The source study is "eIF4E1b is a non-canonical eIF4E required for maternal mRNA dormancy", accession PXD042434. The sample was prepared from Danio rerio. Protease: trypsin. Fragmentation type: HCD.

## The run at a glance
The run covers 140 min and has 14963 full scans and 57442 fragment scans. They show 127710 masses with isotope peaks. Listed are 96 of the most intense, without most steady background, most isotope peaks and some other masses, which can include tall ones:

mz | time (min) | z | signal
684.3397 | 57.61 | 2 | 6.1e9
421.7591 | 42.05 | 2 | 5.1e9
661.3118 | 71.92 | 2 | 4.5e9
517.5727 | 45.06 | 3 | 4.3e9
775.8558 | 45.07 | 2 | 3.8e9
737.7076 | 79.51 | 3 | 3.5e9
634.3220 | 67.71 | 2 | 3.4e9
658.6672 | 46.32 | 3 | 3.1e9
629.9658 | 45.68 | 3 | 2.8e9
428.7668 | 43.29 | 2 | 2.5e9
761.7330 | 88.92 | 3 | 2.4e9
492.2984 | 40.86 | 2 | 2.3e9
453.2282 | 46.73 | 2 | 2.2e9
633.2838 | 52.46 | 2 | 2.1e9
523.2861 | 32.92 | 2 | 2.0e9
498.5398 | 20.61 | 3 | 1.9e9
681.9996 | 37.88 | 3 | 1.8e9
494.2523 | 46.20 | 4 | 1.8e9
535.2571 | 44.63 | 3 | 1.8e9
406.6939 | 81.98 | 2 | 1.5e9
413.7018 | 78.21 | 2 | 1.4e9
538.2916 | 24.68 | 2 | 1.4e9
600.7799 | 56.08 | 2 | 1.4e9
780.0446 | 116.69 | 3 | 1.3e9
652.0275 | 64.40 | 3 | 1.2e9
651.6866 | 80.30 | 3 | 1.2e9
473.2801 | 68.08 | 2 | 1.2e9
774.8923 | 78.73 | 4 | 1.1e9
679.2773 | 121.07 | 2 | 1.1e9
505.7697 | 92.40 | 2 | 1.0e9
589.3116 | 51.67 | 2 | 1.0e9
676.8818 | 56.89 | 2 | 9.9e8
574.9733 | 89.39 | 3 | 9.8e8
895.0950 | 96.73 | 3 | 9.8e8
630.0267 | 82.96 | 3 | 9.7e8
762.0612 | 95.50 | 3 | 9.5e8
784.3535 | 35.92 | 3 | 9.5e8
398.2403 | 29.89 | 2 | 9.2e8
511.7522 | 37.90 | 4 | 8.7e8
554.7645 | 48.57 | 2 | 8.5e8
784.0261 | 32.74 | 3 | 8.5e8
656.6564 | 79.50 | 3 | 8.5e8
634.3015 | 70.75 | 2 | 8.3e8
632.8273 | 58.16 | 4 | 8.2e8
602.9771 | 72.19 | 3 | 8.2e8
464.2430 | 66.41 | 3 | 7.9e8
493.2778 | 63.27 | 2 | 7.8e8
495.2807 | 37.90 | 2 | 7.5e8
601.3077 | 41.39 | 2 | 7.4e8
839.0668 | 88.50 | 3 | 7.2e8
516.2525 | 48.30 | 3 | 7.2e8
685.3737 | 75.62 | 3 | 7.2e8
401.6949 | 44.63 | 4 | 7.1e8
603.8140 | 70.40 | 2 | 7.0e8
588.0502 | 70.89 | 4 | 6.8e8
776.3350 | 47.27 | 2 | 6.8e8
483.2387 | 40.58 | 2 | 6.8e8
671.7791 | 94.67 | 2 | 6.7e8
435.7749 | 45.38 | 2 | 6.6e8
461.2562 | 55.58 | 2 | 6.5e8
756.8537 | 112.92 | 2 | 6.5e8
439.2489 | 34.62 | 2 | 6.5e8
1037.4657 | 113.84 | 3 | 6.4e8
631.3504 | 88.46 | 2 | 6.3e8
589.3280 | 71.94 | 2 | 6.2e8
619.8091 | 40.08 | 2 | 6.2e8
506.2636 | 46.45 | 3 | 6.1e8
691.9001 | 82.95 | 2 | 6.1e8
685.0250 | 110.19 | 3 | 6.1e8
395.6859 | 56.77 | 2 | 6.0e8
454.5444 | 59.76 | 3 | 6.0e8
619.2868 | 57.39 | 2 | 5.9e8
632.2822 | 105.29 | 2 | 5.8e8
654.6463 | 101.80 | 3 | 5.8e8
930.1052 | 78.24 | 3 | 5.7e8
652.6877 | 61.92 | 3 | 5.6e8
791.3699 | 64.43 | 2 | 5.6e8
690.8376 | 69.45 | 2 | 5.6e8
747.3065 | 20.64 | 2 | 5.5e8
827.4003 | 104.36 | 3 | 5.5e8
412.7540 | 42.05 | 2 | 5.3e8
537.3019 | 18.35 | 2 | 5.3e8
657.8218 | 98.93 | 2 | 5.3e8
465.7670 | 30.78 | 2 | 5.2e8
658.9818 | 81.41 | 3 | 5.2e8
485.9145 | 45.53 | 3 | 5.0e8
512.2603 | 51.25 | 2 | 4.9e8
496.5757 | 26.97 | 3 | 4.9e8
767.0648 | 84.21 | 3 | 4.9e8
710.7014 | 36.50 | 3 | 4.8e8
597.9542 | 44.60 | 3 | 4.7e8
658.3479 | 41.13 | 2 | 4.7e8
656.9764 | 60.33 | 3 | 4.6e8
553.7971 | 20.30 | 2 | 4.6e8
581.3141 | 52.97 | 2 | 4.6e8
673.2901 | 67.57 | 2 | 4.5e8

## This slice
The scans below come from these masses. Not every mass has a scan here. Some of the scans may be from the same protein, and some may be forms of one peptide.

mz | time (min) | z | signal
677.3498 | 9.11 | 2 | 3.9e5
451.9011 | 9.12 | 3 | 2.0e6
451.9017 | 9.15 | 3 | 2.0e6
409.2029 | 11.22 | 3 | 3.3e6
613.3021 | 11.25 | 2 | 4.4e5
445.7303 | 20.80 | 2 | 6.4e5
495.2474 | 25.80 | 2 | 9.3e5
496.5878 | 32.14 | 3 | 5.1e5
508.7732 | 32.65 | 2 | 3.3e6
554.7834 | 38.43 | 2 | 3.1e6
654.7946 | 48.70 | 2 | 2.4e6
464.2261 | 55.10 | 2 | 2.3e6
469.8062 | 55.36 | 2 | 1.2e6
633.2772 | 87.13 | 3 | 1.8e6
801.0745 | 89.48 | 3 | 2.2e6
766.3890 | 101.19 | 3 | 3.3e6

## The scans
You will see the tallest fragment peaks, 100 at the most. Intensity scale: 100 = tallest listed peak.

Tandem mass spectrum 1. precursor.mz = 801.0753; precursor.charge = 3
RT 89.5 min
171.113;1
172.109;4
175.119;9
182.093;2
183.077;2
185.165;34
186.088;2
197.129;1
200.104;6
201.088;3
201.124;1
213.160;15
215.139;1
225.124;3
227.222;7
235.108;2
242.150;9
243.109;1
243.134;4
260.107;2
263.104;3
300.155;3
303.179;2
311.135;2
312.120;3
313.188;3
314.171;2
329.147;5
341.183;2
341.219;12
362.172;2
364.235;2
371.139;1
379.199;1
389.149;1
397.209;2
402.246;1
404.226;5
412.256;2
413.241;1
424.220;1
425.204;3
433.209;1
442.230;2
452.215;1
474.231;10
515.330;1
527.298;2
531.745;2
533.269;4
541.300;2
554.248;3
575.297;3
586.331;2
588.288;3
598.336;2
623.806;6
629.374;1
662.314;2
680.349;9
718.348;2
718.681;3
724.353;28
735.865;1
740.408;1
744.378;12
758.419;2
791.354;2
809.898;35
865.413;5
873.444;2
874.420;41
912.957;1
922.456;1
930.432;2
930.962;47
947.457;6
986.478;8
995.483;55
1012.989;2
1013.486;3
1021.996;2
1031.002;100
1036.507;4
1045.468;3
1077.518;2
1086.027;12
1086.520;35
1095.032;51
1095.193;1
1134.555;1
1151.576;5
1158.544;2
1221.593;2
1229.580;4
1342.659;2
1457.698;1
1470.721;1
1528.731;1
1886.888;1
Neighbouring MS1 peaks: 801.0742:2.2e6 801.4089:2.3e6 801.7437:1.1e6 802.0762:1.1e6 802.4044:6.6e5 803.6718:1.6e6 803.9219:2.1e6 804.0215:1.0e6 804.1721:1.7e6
Interpretation: VLQAELEMQLALDREEETQR
Confidence: very strong
Next best: none
Fragment assignments: 172.109 (internal QA-CO); 175.119 (y1); 183.077 (internal AE-H2O); 185.165 (a2); 200.104 (internal QA); 201.088 (internal AE); 213.160 (b2); 215.139 (internal EL-CO); 225.124 (internal EL-H2O); 242.150 (internal LQ); 243.134 (internal EL); 260.107 (internal MQ); 300.155 (internal ALD); 303.179 (y2); 311.135 (internal QAE-H2O); 313.188 (internal LQA); 314.171 (internal AEL); 329.147 (internal QAE); 341.219 (b3); 371.139 (internal EMQ-H2O); 389.149 (internal EMQ); 404.226 (y3); 412.256 (b4); 413.241 (internal LALD); 442.230 (internal LQAE); 474.231 (y7^2); 531.745 (y8^2); 533.269 (y4); 541.300 (b5); 588.288 (y9^2); 623.806 (y10^2); 662.314 (y5); 680.349 (y11^2); 735.865 (y12-NH3^2); 744.378 (y12^2); 791.354 (y6); 809.898 (y13^2); 865.413 (y14-H2O^2); 874.420 (y14^2); 922.456 (y15-NH3^2); 930.432 (y7-NH3); 930.962 (y15^2); 947.457 (y7); 986.478 (y16-H2O^2); 995.483 (y16^2); 1021.996 (y17-H2O^2); 1031.002 (y17^2); 1086.027 (y18-H2O^2); 1086.520 (y18-NH3^2); 1095.032 (y18^2); 1151.576 (y19^2); 1158.544 (y9-NH3); 1229.580 (y10-NH3); 1342.659 (y11-NH3); 1470.721 (y12-NH3)

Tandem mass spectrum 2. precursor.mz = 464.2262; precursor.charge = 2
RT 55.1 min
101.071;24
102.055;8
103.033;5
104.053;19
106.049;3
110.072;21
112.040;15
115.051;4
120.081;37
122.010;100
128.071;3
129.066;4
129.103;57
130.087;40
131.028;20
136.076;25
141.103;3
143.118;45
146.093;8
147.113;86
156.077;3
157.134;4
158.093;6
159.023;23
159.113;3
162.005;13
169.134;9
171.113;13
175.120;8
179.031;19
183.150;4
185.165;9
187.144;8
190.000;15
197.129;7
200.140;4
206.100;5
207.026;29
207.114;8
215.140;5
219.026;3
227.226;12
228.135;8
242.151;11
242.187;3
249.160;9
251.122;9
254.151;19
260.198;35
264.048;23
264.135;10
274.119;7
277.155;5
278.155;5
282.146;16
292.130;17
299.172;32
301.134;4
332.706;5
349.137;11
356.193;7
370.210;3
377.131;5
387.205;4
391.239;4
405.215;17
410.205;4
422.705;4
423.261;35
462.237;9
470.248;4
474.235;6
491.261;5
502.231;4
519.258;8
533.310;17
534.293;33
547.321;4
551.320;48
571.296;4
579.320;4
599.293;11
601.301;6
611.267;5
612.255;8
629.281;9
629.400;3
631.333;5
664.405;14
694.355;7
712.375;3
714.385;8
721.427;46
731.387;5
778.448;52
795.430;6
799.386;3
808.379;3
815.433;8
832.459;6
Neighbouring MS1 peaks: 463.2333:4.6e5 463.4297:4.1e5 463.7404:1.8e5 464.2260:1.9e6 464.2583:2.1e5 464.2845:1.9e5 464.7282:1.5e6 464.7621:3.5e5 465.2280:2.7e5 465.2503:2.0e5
Interpretation: C[+45.9877]GGIQYLK
Confidence: strong
Next best: none
Fragment assignments: 101.071 (Imm-Q); 115.051 (internal GG); 122.010 (a1); 129.103 (y1-H2O); 130.087 (y1-NH3); 136.076 (Imm-Y); 143.118 (internal GI-CO); 147.113 (y1); 171.113 (internal GI); 179.031 (a2); 207.026 (b2); 228.135 (internal GGI); 242.151 (internal IQ); 242.187 (y2-H2O); 249.160 (internal YL-CO); 260.198 (y2); 264.048 (b3); 264.135 (internal QY-CO); 277.155 (internal YL); 292.130 (internal QY); 299.172 (internal GIQ); 332.706 (y5^2); 349.137 (a4); 356.193 (internal GGIQ); 377.131 (b4); 405.215 (internal IQY); 423.261 (y3); 462.237 (internal GIQY); 533.310 (y4-H2O); 534.293 (y4-NH3); 551.320 (y4); 664.405 (y5); 721.427 (y6); 778.448 (y7)

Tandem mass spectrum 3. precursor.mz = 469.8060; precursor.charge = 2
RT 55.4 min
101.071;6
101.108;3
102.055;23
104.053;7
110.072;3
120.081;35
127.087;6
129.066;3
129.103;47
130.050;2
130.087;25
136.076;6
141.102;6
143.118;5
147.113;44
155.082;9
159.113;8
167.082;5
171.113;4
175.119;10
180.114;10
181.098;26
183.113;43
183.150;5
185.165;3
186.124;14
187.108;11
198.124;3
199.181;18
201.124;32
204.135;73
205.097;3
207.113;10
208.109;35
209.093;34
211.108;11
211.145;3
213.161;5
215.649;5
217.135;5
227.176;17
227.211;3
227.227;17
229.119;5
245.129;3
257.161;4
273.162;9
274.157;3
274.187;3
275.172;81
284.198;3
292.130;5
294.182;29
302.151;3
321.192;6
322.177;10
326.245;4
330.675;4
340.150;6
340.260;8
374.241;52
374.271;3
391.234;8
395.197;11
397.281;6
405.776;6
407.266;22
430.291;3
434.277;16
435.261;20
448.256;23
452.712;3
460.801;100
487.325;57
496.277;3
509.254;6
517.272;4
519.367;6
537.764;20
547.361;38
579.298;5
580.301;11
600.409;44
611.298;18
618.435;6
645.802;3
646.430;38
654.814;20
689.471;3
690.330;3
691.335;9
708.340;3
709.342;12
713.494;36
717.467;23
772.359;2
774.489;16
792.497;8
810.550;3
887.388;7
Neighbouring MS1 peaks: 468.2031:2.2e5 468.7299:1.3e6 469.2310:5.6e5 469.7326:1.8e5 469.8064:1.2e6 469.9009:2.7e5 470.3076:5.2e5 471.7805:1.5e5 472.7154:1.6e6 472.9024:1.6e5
Interpretation: QPILLVAGK
Confidence: very strong
Next best: none
Fragment assignments: 101.071 (a1); 101.108 (Imm-K); 129.066 (internal AG); 129.103 (y1-H2O); 130.087 (y1-NH3); 143.118 (internal VA-CO); 147.113 (y1); 171.113 (internal VA); 183.150 (internal PI-CO); 185.165 (internal LV-CO); 186.124 (y2-H2O); 187.108 (y2-NH3); 198.124 (a2); 199.181 (internal IL-CO); 204.135 (y2); 208.109 (b2-H2O); 209.093 (b2-NH3); 211.145 (internal PI); 213.161 (internal LV); 227.176 (internal IL); 257.161 (y3-H2O); 275.172 (y3); 284.198 (internal LVA); 321.192 (b3-H2O); 322.177 (b3-NH3); 326.245 (internal LLV); 340.260 (internal ILL); 374.241 (y4); 397.281 (internal LLVA); 405.776 (y8^2); 434.277 (b4-H2O); 435.261 (b4-NH3); 460.801 (p-H2O^2); 487.325 (y5); 547.361 (b5-H2O); 600.409 (y6); 646.430 (b6-H2O); 713.494 (y7); 717.467 (b7-H2O); 774.489 (b8-H2O); 792.497 (b8); 810.550 (y8)
Likely co-fragmented peptide: EVEMGPFK (2+, m/z 468.73): 229.119 (b2); 294.182 (y2); 391.234 (y3); 448.256 (y4); 579.298 (y5); 708.340 (y6)

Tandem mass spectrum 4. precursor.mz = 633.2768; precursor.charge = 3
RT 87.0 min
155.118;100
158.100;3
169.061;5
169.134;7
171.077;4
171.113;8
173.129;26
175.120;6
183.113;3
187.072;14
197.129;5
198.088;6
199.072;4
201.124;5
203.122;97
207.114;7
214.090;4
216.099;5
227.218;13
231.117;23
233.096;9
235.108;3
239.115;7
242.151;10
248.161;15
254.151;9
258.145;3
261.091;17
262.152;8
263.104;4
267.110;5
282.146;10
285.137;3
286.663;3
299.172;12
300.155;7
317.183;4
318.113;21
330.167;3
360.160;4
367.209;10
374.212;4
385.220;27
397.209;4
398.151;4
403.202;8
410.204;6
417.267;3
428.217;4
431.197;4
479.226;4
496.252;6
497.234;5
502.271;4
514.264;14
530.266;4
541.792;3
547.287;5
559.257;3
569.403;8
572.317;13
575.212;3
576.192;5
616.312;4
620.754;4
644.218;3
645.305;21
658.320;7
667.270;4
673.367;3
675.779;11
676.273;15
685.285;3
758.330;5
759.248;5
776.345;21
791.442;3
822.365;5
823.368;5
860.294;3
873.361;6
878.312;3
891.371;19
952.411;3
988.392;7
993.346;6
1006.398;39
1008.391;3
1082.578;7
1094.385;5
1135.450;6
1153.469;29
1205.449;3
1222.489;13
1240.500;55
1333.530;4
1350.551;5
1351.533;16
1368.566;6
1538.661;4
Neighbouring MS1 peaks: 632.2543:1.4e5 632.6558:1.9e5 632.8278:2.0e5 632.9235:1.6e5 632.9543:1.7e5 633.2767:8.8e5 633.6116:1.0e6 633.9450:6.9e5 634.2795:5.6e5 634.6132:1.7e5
Interpretation: VMEGLQSFDDMMEHTK
Confidence: very strong
Next best: none
Fragment assignments: 169.061 (internal EG-H2O); 171.113 (internal GL); 187.072 (internal EG); 198.088 (internal QS-H2O); 203.122 (a2); 207.114 (internal SF-CO); 216.099 (internal QS); 231.117 (b2); 233.096 (internal ME-CO); 235.108 (internal SF); 239.115 (internal HT); 242.151 (internal LQ); 248.161 (y2); 261.091 (internal ME); 263.104 (internal FD); 267.110 (internal EH); 282.146 (internal EGL-H2O); 299.172 (internal GLQ); 300.155 (internal EGL); 318.113 (internal MEG); 360.160 (b3); 367.209 (y3-H2O); 385.220 (y3); 398.151 (internal MEH); 428.217 (internal EGLQ); 431.197 (internal MEGL); 496.252 (y4-H2O); 497.234 (y4-NH3); 502.271 (a5); 514.264 (y4); 530.266 (b5); 620.754 (y10^2); 645.305 (y5); 658.320 (b6); 675.779 (y11-H2O^2); 676.273 (y11-NH3^2); 758.330 (y6-H2O); 776.345 (y6); 873.361 (y7-H2O); 891.371 (y7); 988.392 (y8-H2O); 1006.398 (y8); 1135.450 (y9-H2O); 1153.469 (y9); 1222.489 (y10-H2O); 1240.500 (y10); 1350.551 (y11-H2O); 1351.533 (y11-NH3); 1368.566 (y11); 1538.661 (y13)

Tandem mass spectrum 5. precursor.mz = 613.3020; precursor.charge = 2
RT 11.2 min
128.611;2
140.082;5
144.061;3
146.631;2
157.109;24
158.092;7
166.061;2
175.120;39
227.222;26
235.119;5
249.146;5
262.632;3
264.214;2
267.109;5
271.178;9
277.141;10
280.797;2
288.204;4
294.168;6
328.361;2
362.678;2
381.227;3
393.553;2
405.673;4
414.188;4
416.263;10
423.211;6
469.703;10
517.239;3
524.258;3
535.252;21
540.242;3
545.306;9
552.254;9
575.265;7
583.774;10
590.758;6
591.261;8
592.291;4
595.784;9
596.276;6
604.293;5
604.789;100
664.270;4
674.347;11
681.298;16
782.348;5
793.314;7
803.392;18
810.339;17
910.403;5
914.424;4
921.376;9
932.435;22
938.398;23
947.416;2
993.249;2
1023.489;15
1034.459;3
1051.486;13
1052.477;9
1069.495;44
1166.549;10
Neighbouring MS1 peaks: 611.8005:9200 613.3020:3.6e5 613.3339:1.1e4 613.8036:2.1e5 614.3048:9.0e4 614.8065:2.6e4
Interpretation: RHEEEEQLR
Confidence: very strong
Next best: none
Fragment assignments: 157.109 (y1-H2O); 158.092 (y1-NH3); 175.120 (y1); 267.109 (internal HE); 271.178 (y2-NH3); 277.141 (b2-NH3); 288.204 (y2); 294.168 (b2); 405.673 (b6^2); 416.263 (y3); 423.211 (b3); 469.703 (b7^2); 517.239 (b8-H2O^2); 524.258 (a4); 535.252 (y8^2); 545.306 (y4); 552.254 (b4); 604.293 (p-H2O^2); 604.789 (p-NH3^2); 664.270 (b5-NH3); 674.347 (y5); 681.298 (b5); 782.348 (a6); 793.314 (b6-NH3); 803.392 (y6); 810.339 (b6); 910.403 (a7); 914.424 (y7-H2O); 921.376 (b7-NH3); 932.435 (y7); 938.398 (b7); 1023.489 (a8); 1034.459 (b8-NH3); 1051.486 (b8); 1052.477 (y8-NH3); 1069.495 (y8)

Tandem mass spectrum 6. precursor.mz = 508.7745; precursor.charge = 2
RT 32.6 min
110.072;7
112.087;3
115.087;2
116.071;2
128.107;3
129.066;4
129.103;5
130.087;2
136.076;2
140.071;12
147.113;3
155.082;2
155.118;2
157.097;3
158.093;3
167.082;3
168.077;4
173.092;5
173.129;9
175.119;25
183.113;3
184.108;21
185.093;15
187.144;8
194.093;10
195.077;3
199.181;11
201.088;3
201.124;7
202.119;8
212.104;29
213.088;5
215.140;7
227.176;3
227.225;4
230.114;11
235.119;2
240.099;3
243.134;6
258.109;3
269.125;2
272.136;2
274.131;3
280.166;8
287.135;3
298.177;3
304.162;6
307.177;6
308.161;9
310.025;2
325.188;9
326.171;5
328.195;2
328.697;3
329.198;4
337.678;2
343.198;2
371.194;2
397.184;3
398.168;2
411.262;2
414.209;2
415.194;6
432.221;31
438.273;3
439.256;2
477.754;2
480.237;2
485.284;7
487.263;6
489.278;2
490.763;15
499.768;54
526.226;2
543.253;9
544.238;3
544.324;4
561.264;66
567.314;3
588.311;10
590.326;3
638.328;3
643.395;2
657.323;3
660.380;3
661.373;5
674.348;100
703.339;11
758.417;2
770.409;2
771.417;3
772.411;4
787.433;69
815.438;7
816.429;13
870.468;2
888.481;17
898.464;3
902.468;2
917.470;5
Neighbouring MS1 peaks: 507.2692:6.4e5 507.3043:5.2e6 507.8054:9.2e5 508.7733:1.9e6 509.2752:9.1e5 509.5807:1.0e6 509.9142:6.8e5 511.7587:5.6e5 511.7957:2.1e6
Interpretation: QTILEQER
Confidence: very strong
Next best: none
Fragment assignments: 112.087 (Imm-R-NH3); 158.093 (y1-NH3); 175.119 (y1); 187.144 (internal TI-CO); 199.181 (internal IL-CO); 202.119 (a2); 212.104 (b2-H2O); 213.088 (b2-NH3); 215.140 (internal TI); 227.176 (internal IL); 230.114 (b2); 243.134 (internal LE); 287.135 (y2-NH3); 304.162 (y2); 325.188 (b3-H2O); 326.171 (b3-NH3); 337.678 (y5^2); 343.198 (b3); 371.194 (internal LEQ); 414.209 (y3-H2O); 415.194 (y3-NH3); 432.221 (y3); 438.273 (b4-H2O); 439.256 (b4-NH3); 499.768 (p-H2O^2); 543.253 (y4-H2O); 544.238 (y4-NH3); 561.264 (y4); 567.314 (b5-H2O); 657.323 (y5-NH3); 674.348 (y5); 770.409 (y6-NH3); 787.433 (y6); 870.468 (y7-H2O); 888.481 (y7)
Likely co-fragmented peptide: AEGDVAALNR (2+, m/z 508.26): 201.088 (b2); 258.109 (b3); 544.324 (y5); 643.395 (y6); 758.417 (y7); 815.438 (y8)

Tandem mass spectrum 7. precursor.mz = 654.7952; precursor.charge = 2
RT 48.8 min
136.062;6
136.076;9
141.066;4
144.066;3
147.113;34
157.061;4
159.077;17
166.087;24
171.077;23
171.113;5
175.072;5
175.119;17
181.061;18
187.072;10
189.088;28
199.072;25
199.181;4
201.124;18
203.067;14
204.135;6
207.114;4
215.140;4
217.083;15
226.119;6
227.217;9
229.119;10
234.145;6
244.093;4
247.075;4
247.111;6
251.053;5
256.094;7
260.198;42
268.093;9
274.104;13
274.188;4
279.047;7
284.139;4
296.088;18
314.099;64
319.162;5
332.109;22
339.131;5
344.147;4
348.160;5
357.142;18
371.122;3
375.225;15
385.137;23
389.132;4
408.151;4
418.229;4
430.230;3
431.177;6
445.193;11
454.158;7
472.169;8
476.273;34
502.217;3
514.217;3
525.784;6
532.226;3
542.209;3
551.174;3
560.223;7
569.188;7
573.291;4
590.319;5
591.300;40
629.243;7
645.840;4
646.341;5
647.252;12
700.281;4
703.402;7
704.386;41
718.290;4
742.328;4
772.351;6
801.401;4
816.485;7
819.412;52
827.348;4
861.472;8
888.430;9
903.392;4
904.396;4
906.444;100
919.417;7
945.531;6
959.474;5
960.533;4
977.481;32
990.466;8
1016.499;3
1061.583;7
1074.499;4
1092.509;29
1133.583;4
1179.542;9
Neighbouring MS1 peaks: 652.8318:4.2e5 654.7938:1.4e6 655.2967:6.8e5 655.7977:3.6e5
Interpretation: ESDASDLDTDLK
Confidence: very strong
Next best: none
Fragment assignments: 141.066 (internal AS-H2O); 147.113 (y1); 159.077 (internal AS); 175.072 (internal SD-CO); 187.072 (internal DA); 189.088 (a2); 199.072 (b2-H2O); 201.124 (internal DL-CO); 203.067 (internal SD); 217.083 (b2); 229.119 (internal DL); 256.094 (internal SDA-H2O); 260.198 (y2); 274.104 (internal SDA); 314.099 (b3-H2O); 332.109 (b3); 344.147 (internal DLD); 375.225 (y3); 385.137 (b4-H2O); 389.132 (internal DASD); 431.177 (internal SDLD); 445.193 (internal DLDT); 472.169 (b5-H2O); 476.273 (y4); 573.291 (y5-H2O); 591.300 (y5); 700.281 (b7-H2O); 704.386 (y6); 718.290 (b7); 801.401 (y7-H2O); 819.412 (y7); 888.430 (y8-H2O); 906.444 (y8); 959.474 (y9-H2O); 977.481 (y9); 1074.499 (y10-H2O); 1092.509 (y10); 1179.542 (y11)

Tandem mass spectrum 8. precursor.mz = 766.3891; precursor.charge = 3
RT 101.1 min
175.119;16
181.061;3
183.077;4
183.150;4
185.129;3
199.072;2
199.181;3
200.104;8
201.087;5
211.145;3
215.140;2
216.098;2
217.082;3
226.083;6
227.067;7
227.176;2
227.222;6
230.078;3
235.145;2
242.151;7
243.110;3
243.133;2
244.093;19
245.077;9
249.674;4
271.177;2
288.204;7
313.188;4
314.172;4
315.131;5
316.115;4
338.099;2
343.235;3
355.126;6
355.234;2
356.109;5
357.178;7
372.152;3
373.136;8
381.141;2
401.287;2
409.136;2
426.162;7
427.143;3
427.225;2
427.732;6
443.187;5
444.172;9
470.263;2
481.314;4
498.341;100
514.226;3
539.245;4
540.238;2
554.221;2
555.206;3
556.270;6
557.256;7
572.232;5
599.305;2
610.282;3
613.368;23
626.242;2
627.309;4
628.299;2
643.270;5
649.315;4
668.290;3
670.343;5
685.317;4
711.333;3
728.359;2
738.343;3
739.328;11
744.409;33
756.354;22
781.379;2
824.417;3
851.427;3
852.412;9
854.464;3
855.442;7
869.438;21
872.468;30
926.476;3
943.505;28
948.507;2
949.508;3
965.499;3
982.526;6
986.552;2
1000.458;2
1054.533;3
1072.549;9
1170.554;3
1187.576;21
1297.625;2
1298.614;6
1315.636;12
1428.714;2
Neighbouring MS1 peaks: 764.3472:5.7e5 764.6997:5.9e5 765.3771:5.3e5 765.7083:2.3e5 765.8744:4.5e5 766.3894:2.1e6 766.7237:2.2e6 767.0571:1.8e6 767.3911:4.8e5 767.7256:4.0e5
Interpretation: IAQNEAELIQDEAQMDPILR
Confidence: very strong
Next best: none
Fragment assignments: 175.119 (y1); 183.077 (internal EA-H2O); 183.150 (internal PI-CO); 185.129 (b2); 199.181 (internal LI-CO); 200.104 (internal AQ); 201.087 (internal EA); 211.145 (internal PI); 215.140 (internal EL-CO); 216.098 (internal NE-CO); 217.082 (internal DE-CO); 226.083 (internal NE-H2O); 227.067 (internal DE-H2O); 227.176 (internal LI); 242.151 (internal IQ); 243.110 (internal QN); 243.133 (internal EL); 244.093 (internal NE); 245.077 (internal DE); 249.674 (y4^2); 271.177 (y2-NH3); 288.204 (y2); 313.188 (b3); 314.172 (internal AEL); 315.131 (internal NEA); 316.115 (internal DEA); 355.126 (internal QDE-H2O); 355.234 (internal LIQ); 357.178 (internal IQD); 372.152 (internal QNE); 373.136 (internal QDE); 401.287 (y3); 427.732 (y7-H2O^2); 443.187 (internal AQNE); 444.172 (internal NEAE); 470.263 (internal LIQD); 481.314 (y4-NH3); 498.341 (y4); 539.245 (b5-NH3); 556.270 (b5); 610.282 (b6-NH3); 613.368 (y5); 627.309 (b6); 649.315 (y11-H2O^2); 728.359 (a7); 738.343 (b7-H2O); 739.328 (b7-NH3); 744.409 (y6); 756.354 (b7); 851.427 (b8-H2O); 852.412 (b8-NH3); 854.464 (y7-H2O); 855.442 (y7-NH3); 869.438 (b8); 872.468 (y7); 926.476 (y8-NH3); 943.505 (y8); 965.499 (b9-NH3); 982.526 (b9); 1054.533 (y9-H2O); 1072.549 (y9); 1170.554 (y10-NH3); 1187.576 (y10); 1297.625 (y11-H2O); 1298.614 (y11-NH3); 1315.636 (y11); 1428.714 (y12)

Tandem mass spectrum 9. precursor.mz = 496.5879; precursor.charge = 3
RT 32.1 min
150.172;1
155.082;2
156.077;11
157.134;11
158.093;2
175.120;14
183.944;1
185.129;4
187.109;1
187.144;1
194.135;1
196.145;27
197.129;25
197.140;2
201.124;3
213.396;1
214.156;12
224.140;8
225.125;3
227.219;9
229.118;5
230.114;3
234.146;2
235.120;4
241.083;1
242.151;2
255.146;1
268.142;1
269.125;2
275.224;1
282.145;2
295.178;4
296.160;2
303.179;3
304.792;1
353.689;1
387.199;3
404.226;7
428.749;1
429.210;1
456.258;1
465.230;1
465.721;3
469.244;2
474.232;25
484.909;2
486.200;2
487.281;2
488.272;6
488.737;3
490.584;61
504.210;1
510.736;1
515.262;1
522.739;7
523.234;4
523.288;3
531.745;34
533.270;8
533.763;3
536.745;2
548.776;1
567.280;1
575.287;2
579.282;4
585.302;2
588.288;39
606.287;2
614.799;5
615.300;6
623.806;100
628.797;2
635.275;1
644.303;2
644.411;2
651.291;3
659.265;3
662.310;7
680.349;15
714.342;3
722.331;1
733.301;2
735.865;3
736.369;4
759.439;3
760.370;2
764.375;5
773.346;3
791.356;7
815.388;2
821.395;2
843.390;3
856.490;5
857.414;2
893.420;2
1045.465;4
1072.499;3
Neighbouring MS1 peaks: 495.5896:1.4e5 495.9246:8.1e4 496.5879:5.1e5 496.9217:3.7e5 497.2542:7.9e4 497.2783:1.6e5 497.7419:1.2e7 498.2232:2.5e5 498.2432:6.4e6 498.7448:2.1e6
Compared with scan 1, this peptide measures about 913.46 Da lighter. Shared peaks include scan 1's y4, y5, y6, y7^2, y8^2, y9^2, y10^2 and y11^2.
Interpretation: QLALDREEETQR
Confidence: very strong
Next best: none
Fragment assignments: 157.134 (internal LA-CO); 158.093 (y1-NH3); 175.120 (y1); 185.129 (internal LA); 201.124 (internal LD-CO); 214.156 (a2); 224.140 (b2-H2O); 225.125 (b2-NH3); 229.118 (internal LD); 230.114 (internal TQ); 242.151 (b2); 295.178 (b3-H2O); 296.160 (b3-NH3); 303.179 (y2); 387.199 (y3-NH3); 404.226 (y3); 456.258 (internal ALDR); 465.230 (y7-H2O^2); 465.721 (y7-NH3^2); 469.244 (b8-H2O^2); 474.232 (y7^2); 490.584 (p-H2O^3); 515.262 (y4-H2O); 522.739 (y8-H2O^2); 523.234 (y8-NH3^2); 523.288 (b5-H2O); 531.745 (y8^2); 533.270 (y4); 533.763 (b9-H2O^2); 579.282 (y9-H2O^2); 588.288 (y9^2); 614.799 (y10-H2O^2); 615.300 (y10-NH3^2); 623.806 (y10^2); 644.303 (y5-H2O); 662.310 (y5); 680.349 (y11^2); 773.346 (y6-H2O); 791.356 (y6); 1045.465 (y8-NH3)

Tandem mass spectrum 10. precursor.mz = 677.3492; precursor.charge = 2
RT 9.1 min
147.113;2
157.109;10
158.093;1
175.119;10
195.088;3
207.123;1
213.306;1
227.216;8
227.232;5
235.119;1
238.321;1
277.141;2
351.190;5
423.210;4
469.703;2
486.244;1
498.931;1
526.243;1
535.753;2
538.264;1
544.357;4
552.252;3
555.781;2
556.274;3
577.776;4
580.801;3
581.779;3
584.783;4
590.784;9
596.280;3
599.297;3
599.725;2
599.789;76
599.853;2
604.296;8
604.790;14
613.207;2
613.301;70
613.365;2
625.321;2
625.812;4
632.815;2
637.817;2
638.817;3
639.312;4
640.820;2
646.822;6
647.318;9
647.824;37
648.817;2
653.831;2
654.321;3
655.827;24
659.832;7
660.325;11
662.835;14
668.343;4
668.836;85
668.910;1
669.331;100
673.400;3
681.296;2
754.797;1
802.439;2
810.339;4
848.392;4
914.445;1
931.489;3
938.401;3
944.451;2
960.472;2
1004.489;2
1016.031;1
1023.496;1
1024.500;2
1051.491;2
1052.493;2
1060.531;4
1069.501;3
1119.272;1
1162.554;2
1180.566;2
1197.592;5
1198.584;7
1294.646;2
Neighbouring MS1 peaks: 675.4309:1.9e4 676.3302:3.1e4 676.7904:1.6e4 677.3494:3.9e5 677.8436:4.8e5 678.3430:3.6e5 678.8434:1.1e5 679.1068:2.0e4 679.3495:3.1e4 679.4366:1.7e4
Against scan 5, this peptide measures about 128.09 Da heavier. Shared peaks include scan 5's b3, b4, b5, b6, b7, b7^2 and b8. Moved by the same mass: that scan's y3 to 544.357 (y4 here), y4 to 673.400 (y5 here), y5 to 802.439 (y6 here), y6 to 931.489 (y7 here), y7 to 1060.531 (y8 here).
Interpretation: RHEEEEQLRK
Confidence: very strong
Next best: none
Fragment assignments: 147.113 (y1); 277.141 (b2-NH3); 423.210 (b3); 469.703 (b7^2); 526.243 (b8^2); 544.357 (y4); 552.252 (b4); 590.784 (y9-NH3^2); 599.297 (y9^2); 604.296 (b9^2); 668.343 (p-H2O^2); 668.836 (p-NH3^2); 669.331 (p-NH3^2 13C); 673.400 (y5); 681.296 (b5); 802.439 (y6); 810.339 (b6); 931.489 (y7); 938.401 (b7); 1051.491 (b8); 1052.493 (b8 13C); 1060.531 (y8); 1180.566 (y9-NH3); 1197.592 (y9)

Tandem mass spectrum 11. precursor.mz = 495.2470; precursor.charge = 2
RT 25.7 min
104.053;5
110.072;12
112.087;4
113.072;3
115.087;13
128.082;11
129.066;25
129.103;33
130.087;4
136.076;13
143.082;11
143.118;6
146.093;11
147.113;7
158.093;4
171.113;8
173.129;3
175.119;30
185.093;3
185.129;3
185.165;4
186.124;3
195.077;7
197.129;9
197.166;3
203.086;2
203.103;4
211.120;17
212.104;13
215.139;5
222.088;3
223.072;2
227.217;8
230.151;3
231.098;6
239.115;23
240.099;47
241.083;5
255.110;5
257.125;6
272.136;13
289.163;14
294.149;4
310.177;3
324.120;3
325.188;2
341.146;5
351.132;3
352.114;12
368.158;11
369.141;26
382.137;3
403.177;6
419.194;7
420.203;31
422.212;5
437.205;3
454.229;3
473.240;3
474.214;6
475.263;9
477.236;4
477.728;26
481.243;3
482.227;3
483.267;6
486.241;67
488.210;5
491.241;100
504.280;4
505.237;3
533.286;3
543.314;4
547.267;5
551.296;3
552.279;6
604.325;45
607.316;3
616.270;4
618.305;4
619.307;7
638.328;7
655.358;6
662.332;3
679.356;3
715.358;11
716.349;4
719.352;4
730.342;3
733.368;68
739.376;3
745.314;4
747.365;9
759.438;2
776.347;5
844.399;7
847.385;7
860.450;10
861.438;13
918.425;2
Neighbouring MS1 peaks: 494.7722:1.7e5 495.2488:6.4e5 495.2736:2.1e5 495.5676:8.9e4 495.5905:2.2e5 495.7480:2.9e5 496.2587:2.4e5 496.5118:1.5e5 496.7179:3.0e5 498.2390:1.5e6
Interpretation: QQEIAMNR
Confidence: very strong
Next best: none
Fragment assignments: 104.053 (Imm-M); 112.087 (Imm-R-NH3); 158.093 (y1-NH3); 175.119 (y1); 185.129 (internal IA); 203.086 (internal AM); 239.115 (b2-H2O); 240.099 (b2-NH3); 257.125 (b2); 272.136 (y2-NH3); 289.163 (y2); 294.149 (y5-NH3^2); 368.158 (b3-H2O); 369.141 (b3-NH3); 403.177 (y3-NH3); 420.203 (y3); 422.212 (y7-H2O^2); 474.214 (y4-NH3); 481.243 (b4-H2O); 482.227 (b4-NH3); 486.241 (p-H2O^2); 491.241 (y4); 552.279 (b5-H2O); 604.325 (y5); 715.358 (y6-H2O); 716.349 (y6-NH3); 733.368 (y6); 844.399 (y7-NH3)

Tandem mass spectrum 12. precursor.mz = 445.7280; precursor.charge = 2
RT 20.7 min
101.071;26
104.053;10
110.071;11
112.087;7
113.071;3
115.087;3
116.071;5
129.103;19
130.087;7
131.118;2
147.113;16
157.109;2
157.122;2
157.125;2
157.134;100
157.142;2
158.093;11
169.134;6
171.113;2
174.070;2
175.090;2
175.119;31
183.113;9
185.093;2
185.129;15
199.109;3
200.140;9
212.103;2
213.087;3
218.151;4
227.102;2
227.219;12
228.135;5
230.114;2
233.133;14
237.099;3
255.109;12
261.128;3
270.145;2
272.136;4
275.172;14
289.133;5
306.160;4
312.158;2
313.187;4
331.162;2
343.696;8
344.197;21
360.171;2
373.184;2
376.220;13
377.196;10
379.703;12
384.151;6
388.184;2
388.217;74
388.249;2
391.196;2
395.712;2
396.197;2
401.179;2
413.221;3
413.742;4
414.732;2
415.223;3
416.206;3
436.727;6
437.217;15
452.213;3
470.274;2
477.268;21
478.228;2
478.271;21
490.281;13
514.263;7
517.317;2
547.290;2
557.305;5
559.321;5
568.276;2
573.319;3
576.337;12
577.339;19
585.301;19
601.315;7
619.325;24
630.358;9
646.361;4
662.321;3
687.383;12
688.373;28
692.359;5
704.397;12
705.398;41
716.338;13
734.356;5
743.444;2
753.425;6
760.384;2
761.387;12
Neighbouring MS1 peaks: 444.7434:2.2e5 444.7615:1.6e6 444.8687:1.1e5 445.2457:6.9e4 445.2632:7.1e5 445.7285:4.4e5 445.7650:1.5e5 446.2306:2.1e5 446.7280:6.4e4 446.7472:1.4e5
Interpretation: DRELAMR
Confidence: strong
Next best: none
Fragment assignments: 104.053 (Imm-M); 112.087 (Imm-R-NH3); 157.109 (y1-H2O); 158.093 (y1-NH3); 175.119 (y1); 255.109 (b2-NH3); 272.136 (b2); 289.133 (y2-NH3); 306.160 (y2); 360.171 (y3-NH3); 373.184 (a3); 377.196 (y3); 379.703 (y6-NH3^2); 384.151 (b3-NH3); 388.217 (y6^2); 401.179 (b3); 436.727 (p-H2O^2); 437.217 (p-NH3^2); 470.274 (internal RELA); 490.281 (y4); 514.263 (b4); 557.305 (a5); 568.276 (b5-NH3); 585.301 (b5); 601.315 (y5-H2O); 619.325 (y5); 716.338 (b6)

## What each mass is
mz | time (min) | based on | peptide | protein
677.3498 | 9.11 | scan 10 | RHEEEEQLRK | myo6b
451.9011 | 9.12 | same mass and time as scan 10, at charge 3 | RHEEEEQLRK | myo6b
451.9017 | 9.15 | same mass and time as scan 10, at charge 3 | RHEEEEQLRK | myo6b
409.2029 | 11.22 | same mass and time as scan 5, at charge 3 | RHEEEEQLR | myo6b
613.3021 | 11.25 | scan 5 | RHEEEEQLR | myo6b
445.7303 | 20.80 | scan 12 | DRELAMR | myo6b
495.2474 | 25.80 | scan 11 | QQEIAMNR | myo6b
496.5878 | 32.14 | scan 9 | QLALDREEETQR | myo6b
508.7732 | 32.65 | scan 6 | QTILEQER | myo6b
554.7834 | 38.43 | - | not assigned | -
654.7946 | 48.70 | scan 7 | ESDASDLDTDLK | ptges2
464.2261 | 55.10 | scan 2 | C[+45.9877]GGIQYLK | myo6b
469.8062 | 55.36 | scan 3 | QPILLVAGK | myo6b
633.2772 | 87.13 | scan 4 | VMEGLQSFDDMMEHTK | ptges2
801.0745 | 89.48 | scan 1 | VLQAELEMQLALDREEETQR | myo6b
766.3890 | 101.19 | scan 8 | IAQNEAELIQDEAQMDPILR | myo6b

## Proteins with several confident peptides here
- Scans 1, 2, 3, 5, 6, 8, 9, 10, 11 and 12: 10 peptides of Unconventional myosin-VI (myo6b, A0A8M1N1X8). These scans cover residues 941-950, 982-1009, 1011-1037, 1141-1148, 1195-1203 and 1238-1245 of its 1267 residues.
- Scans 4 and 7: 2 peptides of Prostaglandin E synthase 2 (ptges2, Q7ZUC7). These scans cover residues 95-106 and 346-361 of its 377 residues.